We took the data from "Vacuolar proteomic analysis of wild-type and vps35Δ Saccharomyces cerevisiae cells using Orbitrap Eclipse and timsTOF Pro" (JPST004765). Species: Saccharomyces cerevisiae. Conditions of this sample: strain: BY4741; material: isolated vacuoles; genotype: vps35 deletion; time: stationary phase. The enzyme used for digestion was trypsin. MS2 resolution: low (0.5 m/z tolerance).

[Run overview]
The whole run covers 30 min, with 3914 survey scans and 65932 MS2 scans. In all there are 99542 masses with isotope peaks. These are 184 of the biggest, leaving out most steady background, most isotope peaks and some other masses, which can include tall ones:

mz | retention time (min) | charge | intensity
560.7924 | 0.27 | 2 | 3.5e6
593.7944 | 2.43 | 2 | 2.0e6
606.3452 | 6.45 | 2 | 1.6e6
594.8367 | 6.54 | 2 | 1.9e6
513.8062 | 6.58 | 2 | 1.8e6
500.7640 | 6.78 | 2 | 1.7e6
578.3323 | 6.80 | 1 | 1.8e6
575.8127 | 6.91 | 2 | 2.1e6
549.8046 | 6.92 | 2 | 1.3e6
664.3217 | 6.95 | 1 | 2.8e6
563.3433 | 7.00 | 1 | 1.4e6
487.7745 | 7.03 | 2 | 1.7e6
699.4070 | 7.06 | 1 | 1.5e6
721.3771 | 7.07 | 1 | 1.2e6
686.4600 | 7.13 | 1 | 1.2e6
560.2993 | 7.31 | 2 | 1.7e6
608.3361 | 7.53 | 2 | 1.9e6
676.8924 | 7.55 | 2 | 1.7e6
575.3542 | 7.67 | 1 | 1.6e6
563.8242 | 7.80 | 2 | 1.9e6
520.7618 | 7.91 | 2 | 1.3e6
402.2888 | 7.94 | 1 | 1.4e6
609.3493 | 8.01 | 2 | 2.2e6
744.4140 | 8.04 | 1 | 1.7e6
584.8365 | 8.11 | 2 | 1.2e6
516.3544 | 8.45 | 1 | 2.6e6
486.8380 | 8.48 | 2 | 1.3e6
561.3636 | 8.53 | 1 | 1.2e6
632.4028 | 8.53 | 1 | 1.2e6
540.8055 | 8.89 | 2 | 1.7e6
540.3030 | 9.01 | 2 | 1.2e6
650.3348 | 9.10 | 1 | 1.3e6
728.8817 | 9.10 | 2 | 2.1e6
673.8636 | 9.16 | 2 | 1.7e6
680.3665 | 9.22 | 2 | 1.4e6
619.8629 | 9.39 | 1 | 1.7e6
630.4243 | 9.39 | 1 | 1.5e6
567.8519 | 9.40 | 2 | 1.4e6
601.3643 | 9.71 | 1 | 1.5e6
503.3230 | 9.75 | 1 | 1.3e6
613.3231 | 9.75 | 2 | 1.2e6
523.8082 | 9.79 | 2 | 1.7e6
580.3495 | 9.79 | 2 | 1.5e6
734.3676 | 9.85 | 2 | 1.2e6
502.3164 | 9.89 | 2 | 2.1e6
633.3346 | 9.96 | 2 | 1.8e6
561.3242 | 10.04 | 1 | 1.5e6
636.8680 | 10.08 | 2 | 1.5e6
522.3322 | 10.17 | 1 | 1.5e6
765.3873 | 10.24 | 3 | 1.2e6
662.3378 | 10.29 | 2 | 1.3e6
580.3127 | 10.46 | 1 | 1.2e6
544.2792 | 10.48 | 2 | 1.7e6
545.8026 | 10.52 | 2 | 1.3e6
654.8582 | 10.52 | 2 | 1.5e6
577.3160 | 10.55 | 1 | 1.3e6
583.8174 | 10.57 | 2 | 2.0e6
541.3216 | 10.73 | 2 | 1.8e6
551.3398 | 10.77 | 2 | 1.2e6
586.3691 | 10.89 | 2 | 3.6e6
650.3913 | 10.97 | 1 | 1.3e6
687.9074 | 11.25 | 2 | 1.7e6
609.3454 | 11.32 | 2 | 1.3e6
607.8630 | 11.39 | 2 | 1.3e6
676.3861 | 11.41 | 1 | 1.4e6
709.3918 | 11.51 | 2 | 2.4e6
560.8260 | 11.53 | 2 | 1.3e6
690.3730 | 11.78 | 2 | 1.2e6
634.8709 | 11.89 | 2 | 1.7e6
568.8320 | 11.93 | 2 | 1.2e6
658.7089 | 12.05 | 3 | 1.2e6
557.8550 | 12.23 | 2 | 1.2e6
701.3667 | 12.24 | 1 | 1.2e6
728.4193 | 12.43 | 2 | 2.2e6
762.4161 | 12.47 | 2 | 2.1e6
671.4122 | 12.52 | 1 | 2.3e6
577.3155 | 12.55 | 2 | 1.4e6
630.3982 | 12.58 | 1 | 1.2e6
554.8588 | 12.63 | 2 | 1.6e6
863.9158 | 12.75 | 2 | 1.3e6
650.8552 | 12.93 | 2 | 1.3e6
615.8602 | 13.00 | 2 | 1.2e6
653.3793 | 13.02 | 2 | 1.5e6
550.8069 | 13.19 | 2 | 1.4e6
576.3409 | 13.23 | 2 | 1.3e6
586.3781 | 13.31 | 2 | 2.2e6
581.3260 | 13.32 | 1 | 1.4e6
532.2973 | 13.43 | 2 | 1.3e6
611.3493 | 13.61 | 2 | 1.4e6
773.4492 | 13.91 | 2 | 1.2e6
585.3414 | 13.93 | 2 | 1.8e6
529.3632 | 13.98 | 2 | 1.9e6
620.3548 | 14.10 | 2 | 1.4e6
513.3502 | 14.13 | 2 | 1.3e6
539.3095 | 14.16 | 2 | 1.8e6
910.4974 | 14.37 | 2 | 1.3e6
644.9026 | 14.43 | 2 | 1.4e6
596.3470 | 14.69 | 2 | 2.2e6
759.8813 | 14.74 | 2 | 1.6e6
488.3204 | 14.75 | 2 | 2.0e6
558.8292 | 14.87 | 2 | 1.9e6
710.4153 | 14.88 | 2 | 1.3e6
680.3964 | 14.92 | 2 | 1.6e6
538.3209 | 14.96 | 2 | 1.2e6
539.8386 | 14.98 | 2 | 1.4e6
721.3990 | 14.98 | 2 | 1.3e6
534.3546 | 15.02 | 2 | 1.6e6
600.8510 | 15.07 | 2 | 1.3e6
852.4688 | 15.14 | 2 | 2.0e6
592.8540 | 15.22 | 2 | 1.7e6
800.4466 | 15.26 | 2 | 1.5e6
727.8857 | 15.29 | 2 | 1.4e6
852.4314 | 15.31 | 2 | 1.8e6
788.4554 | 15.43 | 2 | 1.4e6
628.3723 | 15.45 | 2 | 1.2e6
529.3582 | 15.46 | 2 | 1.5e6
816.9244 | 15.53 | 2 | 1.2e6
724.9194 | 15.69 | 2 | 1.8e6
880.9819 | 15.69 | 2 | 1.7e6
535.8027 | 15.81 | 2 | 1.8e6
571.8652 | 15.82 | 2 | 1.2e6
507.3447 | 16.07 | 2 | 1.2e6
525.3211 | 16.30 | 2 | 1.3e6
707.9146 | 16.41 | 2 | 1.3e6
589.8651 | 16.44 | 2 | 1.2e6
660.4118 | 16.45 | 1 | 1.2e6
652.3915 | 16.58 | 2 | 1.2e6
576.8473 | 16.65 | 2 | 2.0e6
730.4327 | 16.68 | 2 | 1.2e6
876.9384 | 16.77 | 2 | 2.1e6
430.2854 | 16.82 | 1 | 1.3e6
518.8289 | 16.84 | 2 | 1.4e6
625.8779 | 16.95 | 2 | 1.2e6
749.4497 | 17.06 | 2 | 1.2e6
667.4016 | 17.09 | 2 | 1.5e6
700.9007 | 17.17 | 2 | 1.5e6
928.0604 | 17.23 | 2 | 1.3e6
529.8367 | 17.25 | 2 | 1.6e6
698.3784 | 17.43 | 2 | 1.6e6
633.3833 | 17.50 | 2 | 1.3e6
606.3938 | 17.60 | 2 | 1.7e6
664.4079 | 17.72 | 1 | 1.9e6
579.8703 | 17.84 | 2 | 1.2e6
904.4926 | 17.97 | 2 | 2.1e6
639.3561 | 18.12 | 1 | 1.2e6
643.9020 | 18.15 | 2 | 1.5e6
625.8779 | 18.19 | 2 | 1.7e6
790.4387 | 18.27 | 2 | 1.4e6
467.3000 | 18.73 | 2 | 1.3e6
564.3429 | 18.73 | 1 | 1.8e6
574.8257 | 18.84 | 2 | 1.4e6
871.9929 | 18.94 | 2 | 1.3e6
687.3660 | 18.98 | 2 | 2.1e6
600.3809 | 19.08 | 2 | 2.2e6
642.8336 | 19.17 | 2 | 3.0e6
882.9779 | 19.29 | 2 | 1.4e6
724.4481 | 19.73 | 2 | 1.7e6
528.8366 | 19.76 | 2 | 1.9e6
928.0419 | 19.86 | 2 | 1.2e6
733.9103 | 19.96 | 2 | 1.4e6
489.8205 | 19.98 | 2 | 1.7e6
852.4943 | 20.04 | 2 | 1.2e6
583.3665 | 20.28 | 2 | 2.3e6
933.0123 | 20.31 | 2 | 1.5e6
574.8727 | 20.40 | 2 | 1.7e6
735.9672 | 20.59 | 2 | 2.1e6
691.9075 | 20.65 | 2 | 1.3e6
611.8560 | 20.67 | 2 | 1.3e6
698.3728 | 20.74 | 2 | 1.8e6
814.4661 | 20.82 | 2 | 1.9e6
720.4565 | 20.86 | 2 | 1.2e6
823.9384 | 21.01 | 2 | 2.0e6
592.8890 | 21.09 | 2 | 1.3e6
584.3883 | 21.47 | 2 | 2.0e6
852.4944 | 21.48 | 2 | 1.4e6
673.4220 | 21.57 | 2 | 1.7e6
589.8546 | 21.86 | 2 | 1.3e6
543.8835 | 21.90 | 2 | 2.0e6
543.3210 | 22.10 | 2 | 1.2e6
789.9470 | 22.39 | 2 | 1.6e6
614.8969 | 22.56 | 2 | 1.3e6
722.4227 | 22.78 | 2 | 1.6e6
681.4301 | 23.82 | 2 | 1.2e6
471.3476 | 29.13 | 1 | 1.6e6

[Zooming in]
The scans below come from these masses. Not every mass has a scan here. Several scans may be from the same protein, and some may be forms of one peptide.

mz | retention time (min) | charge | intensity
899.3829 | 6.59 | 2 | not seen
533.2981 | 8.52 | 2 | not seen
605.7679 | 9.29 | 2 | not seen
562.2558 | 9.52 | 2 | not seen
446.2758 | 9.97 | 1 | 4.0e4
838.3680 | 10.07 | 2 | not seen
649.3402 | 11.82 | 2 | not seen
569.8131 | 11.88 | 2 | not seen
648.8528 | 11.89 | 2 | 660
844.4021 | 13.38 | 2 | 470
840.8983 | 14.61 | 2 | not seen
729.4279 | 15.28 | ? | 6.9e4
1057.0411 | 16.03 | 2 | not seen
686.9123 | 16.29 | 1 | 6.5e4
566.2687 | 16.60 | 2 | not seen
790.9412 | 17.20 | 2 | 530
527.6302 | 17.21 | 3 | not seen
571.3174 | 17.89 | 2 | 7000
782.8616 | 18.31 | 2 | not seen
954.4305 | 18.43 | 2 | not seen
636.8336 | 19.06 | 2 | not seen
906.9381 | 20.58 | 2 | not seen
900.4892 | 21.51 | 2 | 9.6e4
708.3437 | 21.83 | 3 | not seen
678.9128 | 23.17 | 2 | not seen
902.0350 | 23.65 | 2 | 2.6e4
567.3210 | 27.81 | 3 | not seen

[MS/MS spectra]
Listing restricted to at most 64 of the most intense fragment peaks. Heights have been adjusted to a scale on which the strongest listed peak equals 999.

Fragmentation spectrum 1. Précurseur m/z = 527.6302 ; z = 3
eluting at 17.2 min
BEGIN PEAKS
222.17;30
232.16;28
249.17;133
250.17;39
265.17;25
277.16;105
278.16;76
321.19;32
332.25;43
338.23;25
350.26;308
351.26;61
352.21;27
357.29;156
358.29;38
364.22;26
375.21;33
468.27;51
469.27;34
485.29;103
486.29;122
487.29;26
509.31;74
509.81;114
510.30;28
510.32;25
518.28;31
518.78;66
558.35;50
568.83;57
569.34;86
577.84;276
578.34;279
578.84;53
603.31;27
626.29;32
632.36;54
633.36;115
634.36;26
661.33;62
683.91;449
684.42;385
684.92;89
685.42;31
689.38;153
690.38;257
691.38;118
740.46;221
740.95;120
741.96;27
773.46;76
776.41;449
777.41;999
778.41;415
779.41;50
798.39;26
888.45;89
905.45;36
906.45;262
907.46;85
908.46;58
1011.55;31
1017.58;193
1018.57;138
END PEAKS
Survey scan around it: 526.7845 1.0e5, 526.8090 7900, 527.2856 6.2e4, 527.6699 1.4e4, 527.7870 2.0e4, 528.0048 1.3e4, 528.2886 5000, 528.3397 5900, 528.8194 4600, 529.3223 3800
Fragment ions:
mz,ion
357.29,y3
558.35,y5
773.46,y7
1017.58,y9
509.31,y9++
577.84,y10++
683.91,y12++
740.46,y13++
633.36,a6
358.29,y3 13C
1018.57,y9 13C
Sequences that fit:
#1 TLLVHPFTNSNPLK	very high

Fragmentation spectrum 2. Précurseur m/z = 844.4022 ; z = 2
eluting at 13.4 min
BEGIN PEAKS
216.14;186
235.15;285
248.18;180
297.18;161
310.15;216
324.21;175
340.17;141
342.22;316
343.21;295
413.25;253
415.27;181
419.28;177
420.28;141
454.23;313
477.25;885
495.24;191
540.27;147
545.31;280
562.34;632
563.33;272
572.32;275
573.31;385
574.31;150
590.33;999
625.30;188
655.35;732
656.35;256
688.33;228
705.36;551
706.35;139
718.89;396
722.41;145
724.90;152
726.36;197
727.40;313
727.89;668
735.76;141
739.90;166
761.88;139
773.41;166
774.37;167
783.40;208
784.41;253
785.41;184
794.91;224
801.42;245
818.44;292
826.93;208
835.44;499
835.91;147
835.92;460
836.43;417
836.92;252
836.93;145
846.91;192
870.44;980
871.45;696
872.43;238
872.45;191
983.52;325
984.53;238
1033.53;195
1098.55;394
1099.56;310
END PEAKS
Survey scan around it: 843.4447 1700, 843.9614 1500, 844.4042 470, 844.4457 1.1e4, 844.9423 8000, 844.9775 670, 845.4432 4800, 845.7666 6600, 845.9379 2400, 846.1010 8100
Fragment ions:
mz,ion
342.22,y3
413.25,y4
655.35,y7
783.40,y8
870.44,y9
983.52,y10
1098.55,y11
727.40,y14++
235.15,b2
477.25,b4
590.33,b5
705.36,b6
818.44,b7
1033.53,b9
324.21,y3-H2O
572.32,b5-H2O
573.31,b5-NH3
688.33,b6-NH3
801.42,b7-NH3
562.34,a5
835.44,precursor-H2O++
574.31,b5-NH3 13C
656.35,y7 13C
706.35,b6 13C
871.45,y9 13C
984.53,y10 13C
1099.56,y11 13C
Sequences that fit:
#1 FSQNIDLSQGNAASVH	very high

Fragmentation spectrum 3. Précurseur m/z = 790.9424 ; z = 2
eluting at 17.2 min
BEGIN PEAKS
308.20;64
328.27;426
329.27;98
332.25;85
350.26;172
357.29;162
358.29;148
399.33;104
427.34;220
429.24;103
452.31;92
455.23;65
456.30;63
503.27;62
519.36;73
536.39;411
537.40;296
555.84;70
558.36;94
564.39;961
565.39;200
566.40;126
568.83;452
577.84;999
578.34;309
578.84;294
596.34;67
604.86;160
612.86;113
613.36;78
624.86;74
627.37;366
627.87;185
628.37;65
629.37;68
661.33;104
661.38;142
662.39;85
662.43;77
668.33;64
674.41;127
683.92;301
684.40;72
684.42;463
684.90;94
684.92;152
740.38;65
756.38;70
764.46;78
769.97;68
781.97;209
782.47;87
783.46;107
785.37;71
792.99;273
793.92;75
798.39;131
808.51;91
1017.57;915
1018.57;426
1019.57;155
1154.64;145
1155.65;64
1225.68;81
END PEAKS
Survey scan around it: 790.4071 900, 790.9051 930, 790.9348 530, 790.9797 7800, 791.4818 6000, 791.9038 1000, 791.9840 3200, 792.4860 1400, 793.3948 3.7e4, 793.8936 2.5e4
The same neutral mass as scan 1, at another charge and at about the same time. Recurring here: scan 1's y3, y5, y9, y10++, y12++ and y13++.
Fragment ions:
mz,ion
357.29,y3
558.36,y5
1017.57,y9
1154.64,y10
577.84,y10++
627.37,y11++
683.92,y12++
740.38,y13++
328.27,b3
427.34,b4
564.39,b5
661.38,b6
808.51,b7
555.84,b10++
612.86,b11++
756.38,y7-NH3
568.83,y10-H2O++
399.33,a4
536.39,a5
781.97,precursor-H2O++
565.39,b5 13C
1018.57,y9 13C
1155.65,y10 13C
Sequences that fit:
#1 TLLVHPFTNSNPLK	very high

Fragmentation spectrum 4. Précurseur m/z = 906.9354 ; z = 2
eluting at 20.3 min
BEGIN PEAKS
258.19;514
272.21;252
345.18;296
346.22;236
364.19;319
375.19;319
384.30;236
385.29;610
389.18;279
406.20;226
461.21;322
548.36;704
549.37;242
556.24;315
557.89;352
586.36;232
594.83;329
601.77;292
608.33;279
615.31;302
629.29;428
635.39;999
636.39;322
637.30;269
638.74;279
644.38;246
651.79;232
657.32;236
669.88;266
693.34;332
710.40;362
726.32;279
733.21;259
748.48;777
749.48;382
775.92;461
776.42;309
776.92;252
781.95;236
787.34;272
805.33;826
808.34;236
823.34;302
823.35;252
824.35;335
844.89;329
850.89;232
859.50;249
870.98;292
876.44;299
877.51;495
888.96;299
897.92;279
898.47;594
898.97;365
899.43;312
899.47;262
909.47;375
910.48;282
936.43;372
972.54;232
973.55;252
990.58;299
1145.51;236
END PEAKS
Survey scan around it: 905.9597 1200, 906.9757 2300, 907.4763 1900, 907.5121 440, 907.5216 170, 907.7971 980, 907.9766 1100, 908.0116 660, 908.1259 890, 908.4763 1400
Fragment ions:
mz,ion
272.21,y2
385.29,y3
548.36,y4
635.39,y5
748.48,y6
877.51,y7
990.58,y8
775.92,y14++
364.19,b3
637.30,b6
823.34,b8
936.43,b9
859.50,y7-H2O
972.54,y8-H2O
973.55,y8-NH3
461.21,b4-H2O
805.33,b8-H2O
897.92,precursor-H2O++
549.37,y4 13C
636.39,y5 13C
749.48,y6 13C
Sequences that fit:
#1 FDTDGTGELELSYLPR	very high

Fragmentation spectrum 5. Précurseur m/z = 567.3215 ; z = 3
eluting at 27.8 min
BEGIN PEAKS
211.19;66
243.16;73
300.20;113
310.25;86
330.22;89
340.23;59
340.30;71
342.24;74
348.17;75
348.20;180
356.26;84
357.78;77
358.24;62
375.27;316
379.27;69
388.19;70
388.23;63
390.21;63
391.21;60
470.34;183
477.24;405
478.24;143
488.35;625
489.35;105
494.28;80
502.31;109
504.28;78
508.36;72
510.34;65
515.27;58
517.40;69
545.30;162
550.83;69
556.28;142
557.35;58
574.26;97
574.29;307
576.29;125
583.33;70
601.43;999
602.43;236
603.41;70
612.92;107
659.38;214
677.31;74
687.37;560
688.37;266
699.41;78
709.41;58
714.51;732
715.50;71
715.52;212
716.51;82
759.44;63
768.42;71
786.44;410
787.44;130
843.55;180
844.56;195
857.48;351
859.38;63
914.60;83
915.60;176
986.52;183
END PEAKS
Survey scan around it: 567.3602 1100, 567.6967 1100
Fragment ions:
mz,ion
375.27,y3
488.35,y4
601.43,y5
714.51,y6
357.78,y6++
843.55,y7
914.60,y8
348.20,b3
477.24,b4
574.29,b5
687.37,b6
786.44,b7
857.48,b8
986.52,b9
470.34,y4-H2O
583.33,y5-H2O
330.22,b3-H2O
556.28,b5-H2O
659.38,a6
478.24,b4 13C
489.35,y4 13C
557.35,b5-H2O 13C
602.43,y5 13C
688.37,b6 13C
715.50,y6 13C
787.44,b7 13C
Sequences that fit:
#1 SPYEPIVAELLLEVK	very high

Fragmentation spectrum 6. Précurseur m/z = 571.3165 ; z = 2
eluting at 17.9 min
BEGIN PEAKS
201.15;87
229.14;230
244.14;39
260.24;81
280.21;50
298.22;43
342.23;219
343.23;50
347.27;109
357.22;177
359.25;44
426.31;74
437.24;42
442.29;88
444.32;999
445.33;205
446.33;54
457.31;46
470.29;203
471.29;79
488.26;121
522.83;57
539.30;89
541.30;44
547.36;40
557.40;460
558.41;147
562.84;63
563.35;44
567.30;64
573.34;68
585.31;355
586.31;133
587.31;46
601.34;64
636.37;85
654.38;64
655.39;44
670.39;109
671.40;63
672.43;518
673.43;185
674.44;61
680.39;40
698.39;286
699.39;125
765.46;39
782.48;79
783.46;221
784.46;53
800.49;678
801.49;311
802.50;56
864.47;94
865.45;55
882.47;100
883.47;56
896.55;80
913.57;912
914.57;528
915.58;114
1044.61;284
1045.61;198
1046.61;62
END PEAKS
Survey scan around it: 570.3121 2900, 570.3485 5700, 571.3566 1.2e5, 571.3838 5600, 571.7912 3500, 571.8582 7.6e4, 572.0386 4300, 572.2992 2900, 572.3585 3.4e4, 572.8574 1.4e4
Fragment ions:
mz,ion
260.24,y2
347.27,y3
444.32,y4
557.40,y5
672.43,y6
800.49,y7
913.57,y8
457.31,y8++
1044.61,y9
522.83,y9++
229.14,b2
342.23,b3
470.29,b4
585.31,b5
698.39,b6
882.47,b8
426.31,y4-H2O
539.30,y5-H2O
654.38,y6-H2O
782.48,y7-H2O
783.46,y7-NH3
896.55,y8-NH3
567.30,b5-H2O
680.39,b6-H2O
864.47,b8-H2O
201.15,a2
442.29,a4
670.39,a6
445.33,y4 13C
471.29,b4 13C
558.41,y5 13C
586.31,b5 13C
673.43,y6 13C
699.39,b6 13C
784.46,y7-NH3 13C
801.49,y7 13C
883.47,b8 13C
914.57,y8 13C
1045.61,y9 13C
Sequences that fit:
#1 PMLQDLPSIK	very high

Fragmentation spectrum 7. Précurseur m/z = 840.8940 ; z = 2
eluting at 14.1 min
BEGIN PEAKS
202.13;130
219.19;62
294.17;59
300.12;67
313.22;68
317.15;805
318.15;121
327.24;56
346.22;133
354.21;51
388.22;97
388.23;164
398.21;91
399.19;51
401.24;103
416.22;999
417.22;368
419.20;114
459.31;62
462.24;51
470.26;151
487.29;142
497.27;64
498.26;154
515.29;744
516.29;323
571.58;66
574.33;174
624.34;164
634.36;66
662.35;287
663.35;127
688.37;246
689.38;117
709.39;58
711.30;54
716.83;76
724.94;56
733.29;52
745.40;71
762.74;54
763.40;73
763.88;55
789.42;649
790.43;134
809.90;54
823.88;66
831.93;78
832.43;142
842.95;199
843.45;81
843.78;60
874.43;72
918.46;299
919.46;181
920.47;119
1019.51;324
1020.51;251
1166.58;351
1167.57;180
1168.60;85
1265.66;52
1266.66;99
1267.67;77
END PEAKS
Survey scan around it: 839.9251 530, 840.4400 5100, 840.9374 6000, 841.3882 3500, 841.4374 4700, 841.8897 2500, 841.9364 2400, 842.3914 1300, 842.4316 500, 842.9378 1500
Fragment ions:
mz,ion
346.22,y3
459.31,y4
574.33,y5
688.37,y6
789.42,y7
918.46,y8
1019.51,y9
1166.58,y10
1265.66,y11
202.13,b2
317.15,b3
416.22,b4
515.29,b5
662.35,b6
763.40,b7
624.34,y11-H2O++
300.12,b3-NH3
398.21,b4-H2O
497.27,b5-H2O
498.26,b5-NH3
745.40,b7-H2O
874.43,b8-H2O
388.23,a4
487.29,a5
634.36,a6
831.93,precursor-H2O++
417.22,b4 13C
516.29,b5 13C
663.35,b6 13C
689.38,y6 13C
790.43,y7 13C
919.46,y8 13C
1020.51,y9 13C
1167.57,y10 13C
Sequences that fit:
#1 NSDVVFTETNDINGR	very high

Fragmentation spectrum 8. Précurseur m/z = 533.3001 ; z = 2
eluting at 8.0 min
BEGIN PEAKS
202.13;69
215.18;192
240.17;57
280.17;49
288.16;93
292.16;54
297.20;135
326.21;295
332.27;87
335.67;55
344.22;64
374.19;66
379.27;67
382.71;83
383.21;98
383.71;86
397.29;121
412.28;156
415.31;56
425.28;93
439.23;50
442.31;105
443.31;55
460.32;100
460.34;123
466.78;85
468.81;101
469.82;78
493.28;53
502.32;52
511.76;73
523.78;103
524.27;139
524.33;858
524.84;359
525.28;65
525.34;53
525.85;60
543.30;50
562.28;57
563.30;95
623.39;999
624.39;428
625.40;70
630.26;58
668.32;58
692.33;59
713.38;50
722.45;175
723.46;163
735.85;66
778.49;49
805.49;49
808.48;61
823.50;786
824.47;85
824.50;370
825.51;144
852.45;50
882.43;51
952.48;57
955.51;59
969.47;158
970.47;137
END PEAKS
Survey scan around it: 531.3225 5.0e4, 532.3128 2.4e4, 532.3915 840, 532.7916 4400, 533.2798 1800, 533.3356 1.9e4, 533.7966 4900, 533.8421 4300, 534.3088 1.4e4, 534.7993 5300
Fragment ions:
mz,ion
332.27,y2
460.34,y3
623.39,y4
722.45,y5
823.50,y6
412.28,y6++
468.81,y7++
344.22,b3
442.31,y3-H2O
805.49,y6-H2O
326.21,b3-H2O
425.28,b4-H2O
215.18,a2
415.31,a4
524.33,precursor-H2O++
624.39,y4 13C
824.47,y6 13C
Sequences that fit:
#1 EITVYQK(cam)K	moderate

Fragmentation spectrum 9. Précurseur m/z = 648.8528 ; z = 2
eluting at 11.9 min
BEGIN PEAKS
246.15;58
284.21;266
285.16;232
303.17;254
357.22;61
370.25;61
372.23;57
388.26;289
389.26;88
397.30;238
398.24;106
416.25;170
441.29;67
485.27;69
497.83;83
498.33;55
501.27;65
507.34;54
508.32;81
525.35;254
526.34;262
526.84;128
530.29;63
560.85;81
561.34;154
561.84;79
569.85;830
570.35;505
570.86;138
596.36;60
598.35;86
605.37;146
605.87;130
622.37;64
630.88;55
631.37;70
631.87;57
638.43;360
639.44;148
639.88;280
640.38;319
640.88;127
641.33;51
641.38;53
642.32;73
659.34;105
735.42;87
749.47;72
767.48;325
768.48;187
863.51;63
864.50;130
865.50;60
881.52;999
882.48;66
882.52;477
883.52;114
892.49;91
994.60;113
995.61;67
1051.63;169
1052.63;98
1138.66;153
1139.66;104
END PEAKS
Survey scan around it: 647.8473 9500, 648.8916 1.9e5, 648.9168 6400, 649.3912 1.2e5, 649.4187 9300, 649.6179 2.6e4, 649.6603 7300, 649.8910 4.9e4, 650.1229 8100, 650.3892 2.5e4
Fragment ions:
mz,ion
284.21,y2
397.30,y3
525.35,y4
638.43,y5
767.48,y6
881.52,y7
441.29,y7++
994.60,y8
497.83,y8++
1051.63,y9
526.34,y9++
1138.66,y10
569.85,y10++
605.37,y11++
246.15,b3
303.17,b4
416.25,b5
530.29,b6
659.34,b7
507.34,y4-H2O
508.32,y4-NH3
749.47,y6-H2O
863.51,y7-H2O
864.50,y7-NH3
596.36,y11-H2O++
642.32,b7-NH3
388.26,a5
631.37,a7
639.88,precursor-H2O++
639.44,y5 13C
768.48,y6 13C
865.50,y7-NH3 13C
1052.63,y9 13C
1139.66,y10 13C
Sequences that fit:
#1 SASGINELQLHK	high

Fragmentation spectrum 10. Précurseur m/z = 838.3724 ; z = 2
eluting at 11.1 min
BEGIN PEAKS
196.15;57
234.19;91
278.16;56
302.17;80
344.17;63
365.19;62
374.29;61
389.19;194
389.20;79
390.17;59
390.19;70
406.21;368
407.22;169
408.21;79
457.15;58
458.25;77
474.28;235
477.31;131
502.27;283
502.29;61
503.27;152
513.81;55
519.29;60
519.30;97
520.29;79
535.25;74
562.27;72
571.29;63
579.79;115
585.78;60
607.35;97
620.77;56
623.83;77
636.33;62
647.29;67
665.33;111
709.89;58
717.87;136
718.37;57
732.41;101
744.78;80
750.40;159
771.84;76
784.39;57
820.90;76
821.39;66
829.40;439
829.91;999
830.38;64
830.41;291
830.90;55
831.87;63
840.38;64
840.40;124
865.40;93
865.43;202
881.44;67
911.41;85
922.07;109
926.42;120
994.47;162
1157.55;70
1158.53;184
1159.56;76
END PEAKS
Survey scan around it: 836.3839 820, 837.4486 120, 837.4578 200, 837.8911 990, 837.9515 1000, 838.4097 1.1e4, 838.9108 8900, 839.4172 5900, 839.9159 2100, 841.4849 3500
Fragment ions:
mz,ion
234.19,y2
477.31,y5
750.40,y8
865.43,y9
994.47,y10
1157.55,y11
406.21,b3
519.30,b4
926.42,b7
732.41,y8-H2O
389.19,b3-NH3
502.27,b4-NH3
665.33,b5-NH3
829.40,precursor-H2O++
Sequences that fit:
#1 QNYIYEDGSEGSVSK	very high

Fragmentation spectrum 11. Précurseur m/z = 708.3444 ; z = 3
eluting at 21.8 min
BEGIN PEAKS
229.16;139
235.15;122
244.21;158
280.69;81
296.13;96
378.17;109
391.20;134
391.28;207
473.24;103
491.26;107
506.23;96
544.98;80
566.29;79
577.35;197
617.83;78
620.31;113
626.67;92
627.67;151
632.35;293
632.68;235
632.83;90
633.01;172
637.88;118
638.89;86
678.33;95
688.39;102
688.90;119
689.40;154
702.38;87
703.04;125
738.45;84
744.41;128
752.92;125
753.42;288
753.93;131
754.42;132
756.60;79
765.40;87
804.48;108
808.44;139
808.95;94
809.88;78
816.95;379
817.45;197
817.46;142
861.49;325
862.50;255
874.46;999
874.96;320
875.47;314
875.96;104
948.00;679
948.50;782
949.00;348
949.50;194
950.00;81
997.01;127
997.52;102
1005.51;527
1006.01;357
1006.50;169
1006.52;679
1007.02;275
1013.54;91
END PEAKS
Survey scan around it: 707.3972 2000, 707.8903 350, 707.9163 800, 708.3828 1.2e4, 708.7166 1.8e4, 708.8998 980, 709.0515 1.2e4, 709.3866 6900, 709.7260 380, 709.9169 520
Fragment ions:
mz,ion
244.21,y2
391.28,y3
577.35,y4
804.48,y6
861.49,y7
637.88,y10++
752.92,y12++
816.95,y13++
874.46,y14++
948.00,y15++
1005.51,y16++
229.16,b2
491.26,b4
473.24,b4-H2O
566.29,b9-H2O++
688.39,y11++ or y5-NH3
Sequences that fit:
#1 LDFDQETYHIGVQWFPK	very high

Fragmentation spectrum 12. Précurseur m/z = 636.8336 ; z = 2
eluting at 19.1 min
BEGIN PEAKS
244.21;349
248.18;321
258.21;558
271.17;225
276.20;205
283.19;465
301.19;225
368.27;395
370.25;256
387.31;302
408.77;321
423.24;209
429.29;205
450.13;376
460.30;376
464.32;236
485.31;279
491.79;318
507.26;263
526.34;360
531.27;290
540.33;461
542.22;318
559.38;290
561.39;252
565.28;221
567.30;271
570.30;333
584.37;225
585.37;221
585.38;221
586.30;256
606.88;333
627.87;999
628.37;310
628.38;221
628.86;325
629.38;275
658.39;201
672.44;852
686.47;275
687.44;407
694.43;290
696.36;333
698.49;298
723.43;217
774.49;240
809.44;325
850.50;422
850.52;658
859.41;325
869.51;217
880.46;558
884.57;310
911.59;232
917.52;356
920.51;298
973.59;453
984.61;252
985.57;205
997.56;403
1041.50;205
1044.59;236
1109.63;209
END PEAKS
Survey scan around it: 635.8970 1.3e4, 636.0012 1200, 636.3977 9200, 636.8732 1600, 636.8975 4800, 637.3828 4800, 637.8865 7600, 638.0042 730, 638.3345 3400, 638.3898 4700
Fragment ions:
mz,ion
559.38,y5
687.44,y6
850.52,y7
997.56,y8
423.24,b3
586.30,b4
429.29,y4-NH3
696.36,b5-H2O
809.44,b6-H2O
880.46,b7-H2O
1109.63,b9-NH3
248.18,a2
258.21,b2-H2O or y2-H2O
276.20,y2 or b2
627.87,precursor-H2O++
Sequences that fit:
#1 QFFYQLAVEK	very high

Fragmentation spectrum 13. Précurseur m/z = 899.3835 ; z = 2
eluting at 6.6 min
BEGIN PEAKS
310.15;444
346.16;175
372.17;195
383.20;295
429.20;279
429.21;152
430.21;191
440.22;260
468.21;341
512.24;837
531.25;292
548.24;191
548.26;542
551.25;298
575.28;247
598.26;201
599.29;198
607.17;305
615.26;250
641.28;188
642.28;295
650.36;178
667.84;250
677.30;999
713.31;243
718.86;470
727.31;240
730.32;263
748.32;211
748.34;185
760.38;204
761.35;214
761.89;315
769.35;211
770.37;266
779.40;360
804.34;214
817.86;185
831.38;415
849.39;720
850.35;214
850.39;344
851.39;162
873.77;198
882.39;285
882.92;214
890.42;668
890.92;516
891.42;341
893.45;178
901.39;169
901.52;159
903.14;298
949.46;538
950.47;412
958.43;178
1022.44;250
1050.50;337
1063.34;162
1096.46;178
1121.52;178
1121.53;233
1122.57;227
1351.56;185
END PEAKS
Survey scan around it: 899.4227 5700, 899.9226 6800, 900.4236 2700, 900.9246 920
Fragment ions:
mz,ion
949.46,y9
1050.50,y10
1121.53,y11
1351.56,y13
770.37,y15++
346.16,b3
548.26,b5
677.30,b6
748.32,b7
849.39,b8
760.38,y7-H2O
429.20,b4-H2O
730.32,b7-H2O
831.38,b8-H2O
761.35,y7-NH3 or y15-H2O++
890.42,precursor-H2O++
850.35,b8 13C
950.47,y9 13C
Sequences that fit:
#1 EESTTEATGNESQDATK	high

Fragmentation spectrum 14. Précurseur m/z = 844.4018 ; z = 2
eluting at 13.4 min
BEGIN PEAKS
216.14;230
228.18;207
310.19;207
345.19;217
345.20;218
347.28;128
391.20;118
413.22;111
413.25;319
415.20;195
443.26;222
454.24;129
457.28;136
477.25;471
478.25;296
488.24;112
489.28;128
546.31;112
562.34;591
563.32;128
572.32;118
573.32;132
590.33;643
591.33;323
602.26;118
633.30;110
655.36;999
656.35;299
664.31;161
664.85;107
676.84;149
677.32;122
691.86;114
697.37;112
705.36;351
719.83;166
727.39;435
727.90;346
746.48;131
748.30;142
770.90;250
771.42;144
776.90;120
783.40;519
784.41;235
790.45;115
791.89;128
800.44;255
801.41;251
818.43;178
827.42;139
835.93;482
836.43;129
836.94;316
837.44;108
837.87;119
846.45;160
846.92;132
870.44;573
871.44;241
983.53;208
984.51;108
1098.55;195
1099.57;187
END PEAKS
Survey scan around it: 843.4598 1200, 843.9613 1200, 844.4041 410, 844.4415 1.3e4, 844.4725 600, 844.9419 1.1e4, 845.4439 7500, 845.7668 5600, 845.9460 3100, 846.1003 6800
The same precursor as scan 2 and at about the same time. The peaks in common include scan 2's b7, y4, y7, y8, y9, y10, y11 and y14++.
Fragment ions:
mz,ion
413.25,y4
655.36,y7
783.40,y8
870.44,y9
983.53,y10
1098.55,y11
727.39,y14++
770.90,y15++
477.25,b4
590.33,b5
705.36,b6
818.43,b7
345.20,b3-H2O
572.32,b5-H2O
573.32,b5-NH3
800.44,b7-H2O
562.34,a5
677.32,a6
790.45,a7
591.33,b5 13C
656.35,y7 13C
784.41,y8 13C
871.44,y9 13C
984.51,y10 13C
Sequences that fit:
#1 FSQNIDLSQGNAASVH	very high

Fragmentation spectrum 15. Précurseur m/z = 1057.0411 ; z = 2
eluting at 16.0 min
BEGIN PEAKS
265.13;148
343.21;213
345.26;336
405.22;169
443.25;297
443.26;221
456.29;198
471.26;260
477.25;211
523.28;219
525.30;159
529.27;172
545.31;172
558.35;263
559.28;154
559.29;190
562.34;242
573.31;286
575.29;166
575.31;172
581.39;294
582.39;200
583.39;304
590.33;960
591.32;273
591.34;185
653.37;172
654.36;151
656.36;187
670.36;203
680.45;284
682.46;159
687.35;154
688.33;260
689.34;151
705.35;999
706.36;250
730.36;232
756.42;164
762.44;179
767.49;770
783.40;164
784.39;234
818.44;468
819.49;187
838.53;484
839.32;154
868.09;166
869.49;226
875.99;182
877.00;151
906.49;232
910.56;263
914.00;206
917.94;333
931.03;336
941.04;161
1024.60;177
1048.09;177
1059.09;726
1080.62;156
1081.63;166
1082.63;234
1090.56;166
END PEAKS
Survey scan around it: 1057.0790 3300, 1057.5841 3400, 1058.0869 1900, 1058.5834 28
Relative to scan 2, the neutral mass is about 425.28 Da heavier. The peaks in common include scan 2's b4, b5, b6 and b7. Moved by the same mass: that scan's y3 to 767.49 (y7 here), y4 to 838.53 (y8 here), y7 to 1080.62 (y11 here).
Fragment ions:
mz,ion
345.26,y3
581.39,y5
680.45,y6
767.49,y7
838.53,y8
1080.62,y11
762.44,y15++
477.25,b4
590.33,b5
705.35,b6
818.44,b7
1090.56,b10
573.31,b5-NH3
687.35,b6-H2O
688.33,b6-NH3
562.34,a5
875.99,y17++ or b17-H2O++
1048.09,precursor-H2O++
591.32,b5 13C
689.34,b6-NH3 13C
706.36,b6 13C
819.49,b7 13C
Sequences that fit:
#1 FSQNIDLSQGNAASVHVLGR	very high

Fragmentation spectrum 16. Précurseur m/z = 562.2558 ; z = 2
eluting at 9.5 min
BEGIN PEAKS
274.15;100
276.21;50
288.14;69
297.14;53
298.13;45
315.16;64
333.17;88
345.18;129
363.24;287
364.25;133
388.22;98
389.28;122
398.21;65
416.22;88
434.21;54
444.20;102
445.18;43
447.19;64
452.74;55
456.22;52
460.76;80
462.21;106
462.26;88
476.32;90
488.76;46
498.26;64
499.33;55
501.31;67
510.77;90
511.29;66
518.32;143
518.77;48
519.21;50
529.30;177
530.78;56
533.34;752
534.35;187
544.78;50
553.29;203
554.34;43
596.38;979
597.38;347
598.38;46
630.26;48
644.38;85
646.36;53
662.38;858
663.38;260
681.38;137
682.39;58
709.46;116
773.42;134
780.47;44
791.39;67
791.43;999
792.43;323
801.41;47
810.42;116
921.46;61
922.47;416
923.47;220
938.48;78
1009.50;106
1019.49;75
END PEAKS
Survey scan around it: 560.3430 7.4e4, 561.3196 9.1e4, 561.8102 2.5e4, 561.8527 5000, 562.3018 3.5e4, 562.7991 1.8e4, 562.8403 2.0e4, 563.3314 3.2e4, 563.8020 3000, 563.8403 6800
Fragment ions:
mz,ion
276.21,y2
363.24,y3
476.32,y4
533.34,y5
662.38,y6
791.43,y7
922.47,y8
1009.50,y9
333.17,b3
462.21,b4
345.18,y3-H2O
644.38,y6-H2O
773.42,y7-H2O
315.16,b3-H2O
444.20,b4-H2O
630.26,b6-H2O
434.21,a4
921.46,a9
553.29,precursor-H2O++
534.35,y5 13C
663.38,y6 13C
792.43,y7 13C
923.47,y8 13C
Sequences that fit:
#1 NSMEEGLSTR	very high

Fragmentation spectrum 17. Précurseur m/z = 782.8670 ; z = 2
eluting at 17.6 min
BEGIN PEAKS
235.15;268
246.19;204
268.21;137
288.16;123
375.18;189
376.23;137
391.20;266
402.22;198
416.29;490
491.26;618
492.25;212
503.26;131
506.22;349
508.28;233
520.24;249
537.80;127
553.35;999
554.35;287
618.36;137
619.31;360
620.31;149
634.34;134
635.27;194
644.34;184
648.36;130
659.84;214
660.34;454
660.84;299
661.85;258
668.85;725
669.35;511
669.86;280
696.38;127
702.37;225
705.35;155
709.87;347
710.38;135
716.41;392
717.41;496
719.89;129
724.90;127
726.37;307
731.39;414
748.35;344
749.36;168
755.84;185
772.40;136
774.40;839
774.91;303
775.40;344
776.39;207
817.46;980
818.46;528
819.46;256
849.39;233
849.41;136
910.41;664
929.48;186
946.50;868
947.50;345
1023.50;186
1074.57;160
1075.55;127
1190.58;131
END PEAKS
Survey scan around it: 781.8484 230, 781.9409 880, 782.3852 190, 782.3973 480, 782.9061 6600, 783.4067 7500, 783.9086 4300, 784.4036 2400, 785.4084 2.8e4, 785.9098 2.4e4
Compared with scan 11, this peptide measures about 558.29 Da lighter. Shared peaks include that scan's b4. Shifted by that mass, divided by the ion's charge: that scan's y6 to 246.19 (y2 here), y13++ to 537.80 (y9++ here), y15++ to 668.85 (y11++ here), y16++ to 726.37 (y12++ here).
Fragment ions:
mz,ion
246.19,y2
416.29,y4
553.35,y5
716.41,y6
817.46,y7
946.50,y8
1074.57,y9
537.80,y9++
668.85,y11++
726.37,y12++
376.23,b3
491.26,b4
619.31,b5
748.35,b6
849.39,b7
709.87,b12++
929.48,y8-NH3
492.25,b4 13C
554.35,y5 13C
620.31,b5 13C
749.36,b6 13C
818.46,y7 13C
947.50,y8 13C
1075.55,y9 13C
Sequences that fit:
#1 LDFDQETYHIGVQ	very high

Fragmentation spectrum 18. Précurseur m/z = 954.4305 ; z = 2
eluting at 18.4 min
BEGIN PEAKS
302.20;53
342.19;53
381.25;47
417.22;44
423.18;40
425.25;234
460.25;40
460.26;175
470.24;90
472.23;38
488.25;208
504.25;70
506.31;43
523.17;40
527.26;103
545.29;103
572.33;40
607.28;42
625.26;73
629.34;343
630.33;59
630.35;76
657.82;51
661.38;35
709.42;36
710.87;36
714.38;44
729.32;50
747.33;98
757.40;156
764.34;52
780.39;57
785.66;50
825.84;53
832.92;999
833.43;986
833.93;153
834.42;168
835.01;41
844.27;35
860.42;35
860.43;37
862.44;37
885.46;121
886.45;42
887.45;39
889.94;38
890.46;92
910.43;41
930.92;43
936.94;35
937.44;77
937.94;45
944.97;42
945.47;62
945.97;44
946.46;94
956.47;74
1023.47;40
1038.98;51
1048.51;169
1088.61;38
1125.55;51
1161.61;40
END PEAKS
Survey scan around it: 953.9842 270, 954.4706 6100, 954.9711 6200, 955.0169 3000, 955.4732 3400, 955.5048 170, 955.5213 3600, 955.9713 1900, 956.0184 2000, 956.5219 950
Fragment ions:
mz,ion
425.25,y3
572.33,y4
629.34,y5
757.40,y6
885.46,y7
1048.51,y8
1161.61,y9
710.87,y12++
832.92,y14++
889.94,y15++
488.25,b4
545.29,b5
747.33,b7
860.43,b8
1023.47,b9
470.24,b4-H2O
527.26,b5-H2O
729.32,b7-H2O
460.26,a4
945.47,precursor-H2O++
630.33,y5 13C
886.45,y7 13C
Sequences that fit:
#1 ENPFGN(deam)SIYQQGFYSR	high

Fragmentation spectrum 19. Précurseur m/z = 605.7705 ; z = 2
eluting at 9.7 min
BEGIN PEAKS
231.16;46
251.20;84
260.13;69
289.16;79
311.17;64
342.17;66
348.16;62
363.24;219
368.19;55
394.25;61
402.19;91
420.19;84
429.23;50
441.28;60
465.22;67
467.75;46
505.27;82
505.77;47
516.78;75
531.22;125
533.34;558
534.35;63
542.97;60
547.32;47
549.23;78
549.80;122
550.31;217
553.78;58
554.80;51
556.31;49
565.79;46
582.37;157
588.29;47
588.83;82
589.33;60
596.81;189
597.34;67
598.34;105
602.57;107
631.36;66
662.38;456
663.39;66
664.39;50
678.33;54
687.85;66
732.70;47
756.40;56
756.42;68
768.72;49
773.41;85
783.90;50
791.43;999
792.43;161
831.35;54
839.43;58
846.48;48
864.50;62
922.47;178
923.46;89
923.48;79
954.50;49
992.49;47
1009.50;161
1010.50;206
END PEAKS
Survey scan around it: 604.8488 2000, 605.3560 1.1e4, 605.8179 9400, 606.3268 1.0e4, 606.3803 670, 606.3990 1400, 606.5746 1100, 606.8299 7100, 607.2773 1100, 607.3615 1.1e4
Against scan 16, this peptide measures about 87.03 Da heavier. The peaks in common include that scan's y3, y5, y6, y7, y8 and y9. Moved by the same mass: that scan's b3 to 420.19 (b4 here), b4 to 549.23 (b5 here).
Fragment ions:
mz,ion
363.24,y3
533.34,y5
662.38,y6
791.43,y7
922.47,y8
1009.50,y9
505.27,y9++
289.16,b3
420.19,b4
549.23,b5
678.33,b6
773.41,y7-H2O
992.49,y9-NH3
402.19,b4-H2O
531.22,b5-H2O
831.35,b8-NH3
596.81,precursor-H2O++
534.35,y5 13C
663.39,y6 13C
792.43,y7 13C
923.46,y8 13C
Sequences that fit:
#1 SNSMEEGLSTR	very high

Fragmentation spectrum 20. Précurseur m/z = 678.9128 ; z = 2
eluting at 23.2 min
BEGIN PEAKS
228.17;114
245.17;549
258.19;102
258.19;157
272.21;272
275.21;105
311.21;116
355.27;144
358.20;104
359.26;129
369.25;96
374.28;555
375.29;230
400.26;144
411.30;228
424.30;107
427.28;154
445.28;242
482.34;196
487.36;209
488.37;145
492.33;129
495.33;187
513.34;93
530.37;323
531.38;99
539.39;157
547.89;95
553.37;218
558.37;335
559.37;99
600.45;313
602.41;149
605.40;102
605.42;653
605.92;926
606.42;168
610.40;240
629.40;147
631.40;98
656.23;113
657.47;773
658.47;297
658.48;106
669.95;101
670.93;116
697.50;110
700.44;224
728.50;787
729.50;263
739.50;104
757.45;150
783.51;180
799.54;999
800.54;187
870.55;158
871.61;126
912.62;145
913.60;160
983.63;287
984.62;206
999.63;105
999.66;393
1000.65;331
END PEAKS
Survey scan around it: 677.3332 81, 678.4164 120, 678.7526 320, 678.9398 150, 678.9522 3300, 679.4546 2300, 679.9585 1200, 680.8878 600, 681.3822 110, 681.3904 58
Fragment ions:
mz,ion
275.21,y2
374.28,y3
487.36,y4
600.45,y5
657.47,y6
728.50,y7
799.54,y8
400.26,y8++
912.62,y9
999.66,y10
605.42,y12++
245.17,b2
358.20,b3
445.28,b4
558.37,b5
629.40,b6
700.44,b7
757.45,b8
870.55,b9
983.63,b10
258.19,y2-NH3
427.28,b4-H2O
739.50,b8-H2O
530.37,a5
669.95,precursor-H2O++
559.37,b5 13C
658.47,y6 13C
729.50,y7 13C
800.54,y8 13C
984.62,b10 13C
Sequences that fit:
#1 FPLSLAAGIIVQK	very high

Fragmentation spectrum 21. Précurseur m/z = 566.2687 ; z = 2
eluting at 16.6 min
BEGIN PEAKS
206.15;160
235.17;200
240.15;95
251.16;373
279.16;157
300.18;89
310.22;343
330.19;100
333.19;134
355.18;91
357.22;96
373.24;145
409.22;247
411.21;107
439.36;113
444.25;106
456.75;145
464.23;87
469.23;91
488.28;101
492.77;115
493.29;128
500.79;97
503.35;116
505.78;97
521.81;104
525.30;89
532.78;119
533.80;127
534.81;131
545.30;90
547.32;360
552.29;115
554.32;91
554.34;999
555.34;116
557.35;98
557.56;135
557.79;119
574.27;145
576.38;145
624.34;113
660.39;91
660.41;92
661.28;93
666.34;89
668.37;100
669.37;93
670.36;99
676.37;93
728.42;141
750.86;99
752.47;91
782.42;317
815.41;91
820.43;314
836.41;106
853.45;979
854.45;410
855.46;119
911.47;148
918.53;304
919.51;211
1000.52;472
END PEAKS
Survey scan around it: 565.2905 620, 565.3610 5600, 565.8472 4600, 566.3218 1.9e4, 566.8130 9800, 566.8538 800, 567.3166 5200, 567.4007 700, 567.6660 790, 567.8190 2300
Fragment ions:
mz,ion
310.22,y2
554.34,y4
668.37,y5
782.42,y6
853.45,y7
1000.52,y8
500.79,y8++
279.16,b2
464.23,b4
836.41,y7-NH3
251.16,a2
557.56,precursor-H2O++
555.34,y4 13C
854.45,y7 13C
Sequences that fit:
#1 MFANNPFYK	very high

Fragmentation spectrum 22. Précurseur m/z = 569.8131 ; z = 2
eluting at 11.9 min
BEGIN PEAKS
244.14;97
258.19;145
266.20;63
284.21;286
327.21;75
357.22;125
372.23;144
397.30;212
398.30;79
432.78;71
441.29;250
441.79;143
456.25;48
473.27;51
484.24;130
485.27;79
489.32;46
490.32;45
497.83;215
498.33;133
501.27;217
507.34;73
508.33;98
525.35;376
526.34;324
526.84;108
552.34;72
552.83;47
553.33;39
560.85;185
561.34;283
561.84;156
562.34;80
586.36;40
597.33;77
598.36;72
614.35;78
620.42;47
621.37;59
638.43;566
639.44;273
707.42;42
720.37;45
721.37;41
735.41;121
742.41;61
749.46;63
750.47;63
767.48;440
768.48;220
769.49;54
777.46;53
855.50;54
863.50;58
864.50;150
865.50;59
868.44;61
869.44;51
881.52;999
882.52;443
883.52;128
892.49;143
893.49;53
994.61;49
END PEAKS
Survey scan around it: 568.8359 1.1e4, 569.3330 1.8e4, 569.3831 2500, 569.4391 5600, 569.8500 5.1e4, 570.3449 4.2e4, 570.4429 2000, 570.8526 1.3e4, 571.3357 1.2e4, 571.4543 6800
Against scan 9, this peptide measures about 158.08 Da lighter. Shared peaks include that scan's y3, y4, y5, y6, y7, y7++, y8 and y8++. Moved by the same mass: scan 9's b5 to 258.19 (b3 here), b6 to 372.23 (b4 here), b7 to 501.27 (b5 here).
Fragment ions:
mz,ion
284.21,y2
397.30,y3
525.35,y4
638.43,y5
767.48,y6
881.52,y7
441.29,y7++
994.61,y8
497.83,y8++
258.19,b3
372.23,b4
501.27,b5
614.35,b6
742.41,b7
855.50,b8
266.20,y2-H2O
507.34,y4-H2O
508.33,y4-NH3
620.42,y5-H2O
621.37,y5-NH3
749.46,y6-H2O
863.50,y7-H2O
864.50,y7-NH3
484.24,b5-NH3
597.33,b6-NH3
473.27,a5
586.36,a6
560.85,precursor-H2O++
398.30,y3 13C
639.44,y5 13C
768.48,y6 13C
865.50,y7-NH3 13C
882.52,y7 13C
Sequences that fit:
#1 SGINELQLHK	very high

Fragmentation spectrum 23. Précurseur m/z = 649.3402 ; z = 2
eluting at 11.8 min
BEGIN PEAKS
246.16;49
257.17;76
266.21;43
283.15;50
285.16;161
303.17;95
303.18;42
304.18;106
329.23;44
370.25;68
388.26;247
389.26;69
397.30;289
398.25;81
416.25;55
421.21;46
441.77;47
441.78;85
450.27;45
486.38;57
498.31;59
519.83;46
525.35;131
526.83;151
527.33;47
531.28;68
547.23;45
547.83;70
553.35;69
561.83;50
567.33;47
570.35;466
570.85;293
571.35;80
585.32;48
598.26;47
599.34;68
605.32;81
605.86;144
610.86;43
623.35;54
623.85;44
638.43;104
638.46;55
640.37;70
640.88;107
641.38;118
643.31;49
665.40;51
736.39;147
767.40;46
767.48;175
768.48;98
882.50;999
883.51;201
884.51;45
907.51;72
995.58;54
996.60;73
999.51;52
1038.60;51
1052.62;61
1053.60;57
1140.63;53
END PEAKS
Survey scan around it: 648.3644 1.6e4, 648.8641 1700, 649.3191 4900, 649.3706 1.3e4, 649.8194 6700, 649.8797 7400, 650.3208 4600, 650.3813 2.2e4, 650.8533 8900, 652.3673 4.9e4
Relative to scan 9, this peptide measures about 0.97 Da heavier. Shared peaks include scan 9's y4, y5, y6, y7++, y8++, y9++, y10++ and y11++.
Fragment ions:
mz,ion
397.30,y3
525.35,y4
638.43,y5
767.48,y6
882.50,y7
441.78,y7++
995.58,y8
498.31,y8++
1052.62,y9
526.83,y9++
570.35,y10++
605.86,y11++
246.16,b3
303.17,b4
416.25,b5
531.28,b6
266.21,y2-H2O
285.16,b4-H2O
643.31,b7-NH3
996.60,b10-H2O
388.26,a5
640.37,precursor-H2O++
768.48,y6 13C
883.51,y7 13C
Sequences that fit:
#1 SASGIN(deam)ELQLHK	high

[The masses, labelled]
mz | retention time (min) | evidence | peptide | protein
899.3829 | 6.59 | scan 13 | EESTTEATGNESQDATK | NUP2
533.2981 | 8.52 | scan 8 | EITVYQK(cam)K (uncertain) | PFF1 (or a close relative), if the peptide is right
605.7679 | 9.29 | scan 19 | SNSMEEGLSTR | PFF1 (or a close relative)
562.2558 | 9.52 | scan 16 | NSMEEGLSTR | PFF1 (or a close relative)
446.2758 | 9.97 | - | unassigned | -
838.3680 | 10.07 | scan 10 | QNYIYEDGSEGSVSK | CCH1
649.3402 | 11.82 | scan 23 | SASGIN(deam)ELQLHK | PFF1 (or a close relative)
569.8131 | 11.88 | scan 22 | SGINELQLHK | PFF1 (or a close relative)
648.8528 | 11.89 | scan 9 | SASGINELQLHK | PFF1 (or a close relative)
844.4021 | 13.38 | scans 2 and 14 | FSQNIDLSQGNAASVH | PFF1 (or a close relative)
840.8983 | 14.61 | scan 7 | NSDVVFTETNDINGR | CCH1
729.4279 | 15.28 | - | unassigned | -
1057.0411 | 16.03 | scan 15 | FSQNIDLSQGNAASVHVLGR | PFF1 (or a close relative)
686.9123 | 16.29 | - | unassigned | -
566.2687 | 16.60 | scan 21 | MFANNPFYK | CCH1
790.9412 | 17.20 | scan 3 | TLLVHPFTNSNPLK | PFF1 (or a close relative)
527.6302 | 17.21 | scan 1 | TLLVHPFTNSNPLK | PFF1 (or a close relative)
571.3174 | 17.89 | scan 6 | PMLQDLPSIK | PFF1 (or a close relative)
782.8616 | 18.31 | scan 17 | LDFDQETYHIGVQ | PFF1 (or a close relative)
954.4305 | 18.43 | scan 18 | ENPFGN(deam)SIYQQGFYSR | PFF1 (or a close relative)
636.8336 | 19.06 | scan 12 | QFFYQLAVEK | CCH1
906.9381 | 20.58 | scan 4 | FDTDGTGELELSYLPR | CCH1
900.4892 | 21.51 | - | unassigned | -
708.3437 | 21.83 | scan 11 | LDFDQETYHIGVQWFPK | PFF1 (or a close relative)
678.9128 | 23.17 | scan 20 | FPLSLAAGIIVQK | PFF1 (or a close relative)
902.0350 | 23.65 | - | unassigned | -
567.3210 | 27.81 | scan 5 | SPYEPIVAELLLEVK | PFF1 (or a close relative)

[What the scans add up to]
- Scans 1, 2, 3, 5, 6, 9, 11, 14, 15, 16, 17, 18, 19, 20, 22 and 23: 13 peptides of Vacuolar membrane protease (PFF1, P38244). These scans cover residues 254-269, 398-410, 606-616, 710-723, 726-745, 752-761, 816-830 and 873-901 of its 976 residues. Each could also come from a close relative. Scan 8 may belong here too.
- Scans 4, 7, 10, 12 and 21: 5 peptides of Calcium-channel protein CCH1 (CCH1, P50077). These scans cover residues 618-632, 1106-1129, 1518-1527 and 1799-1814 of its 2039 residues.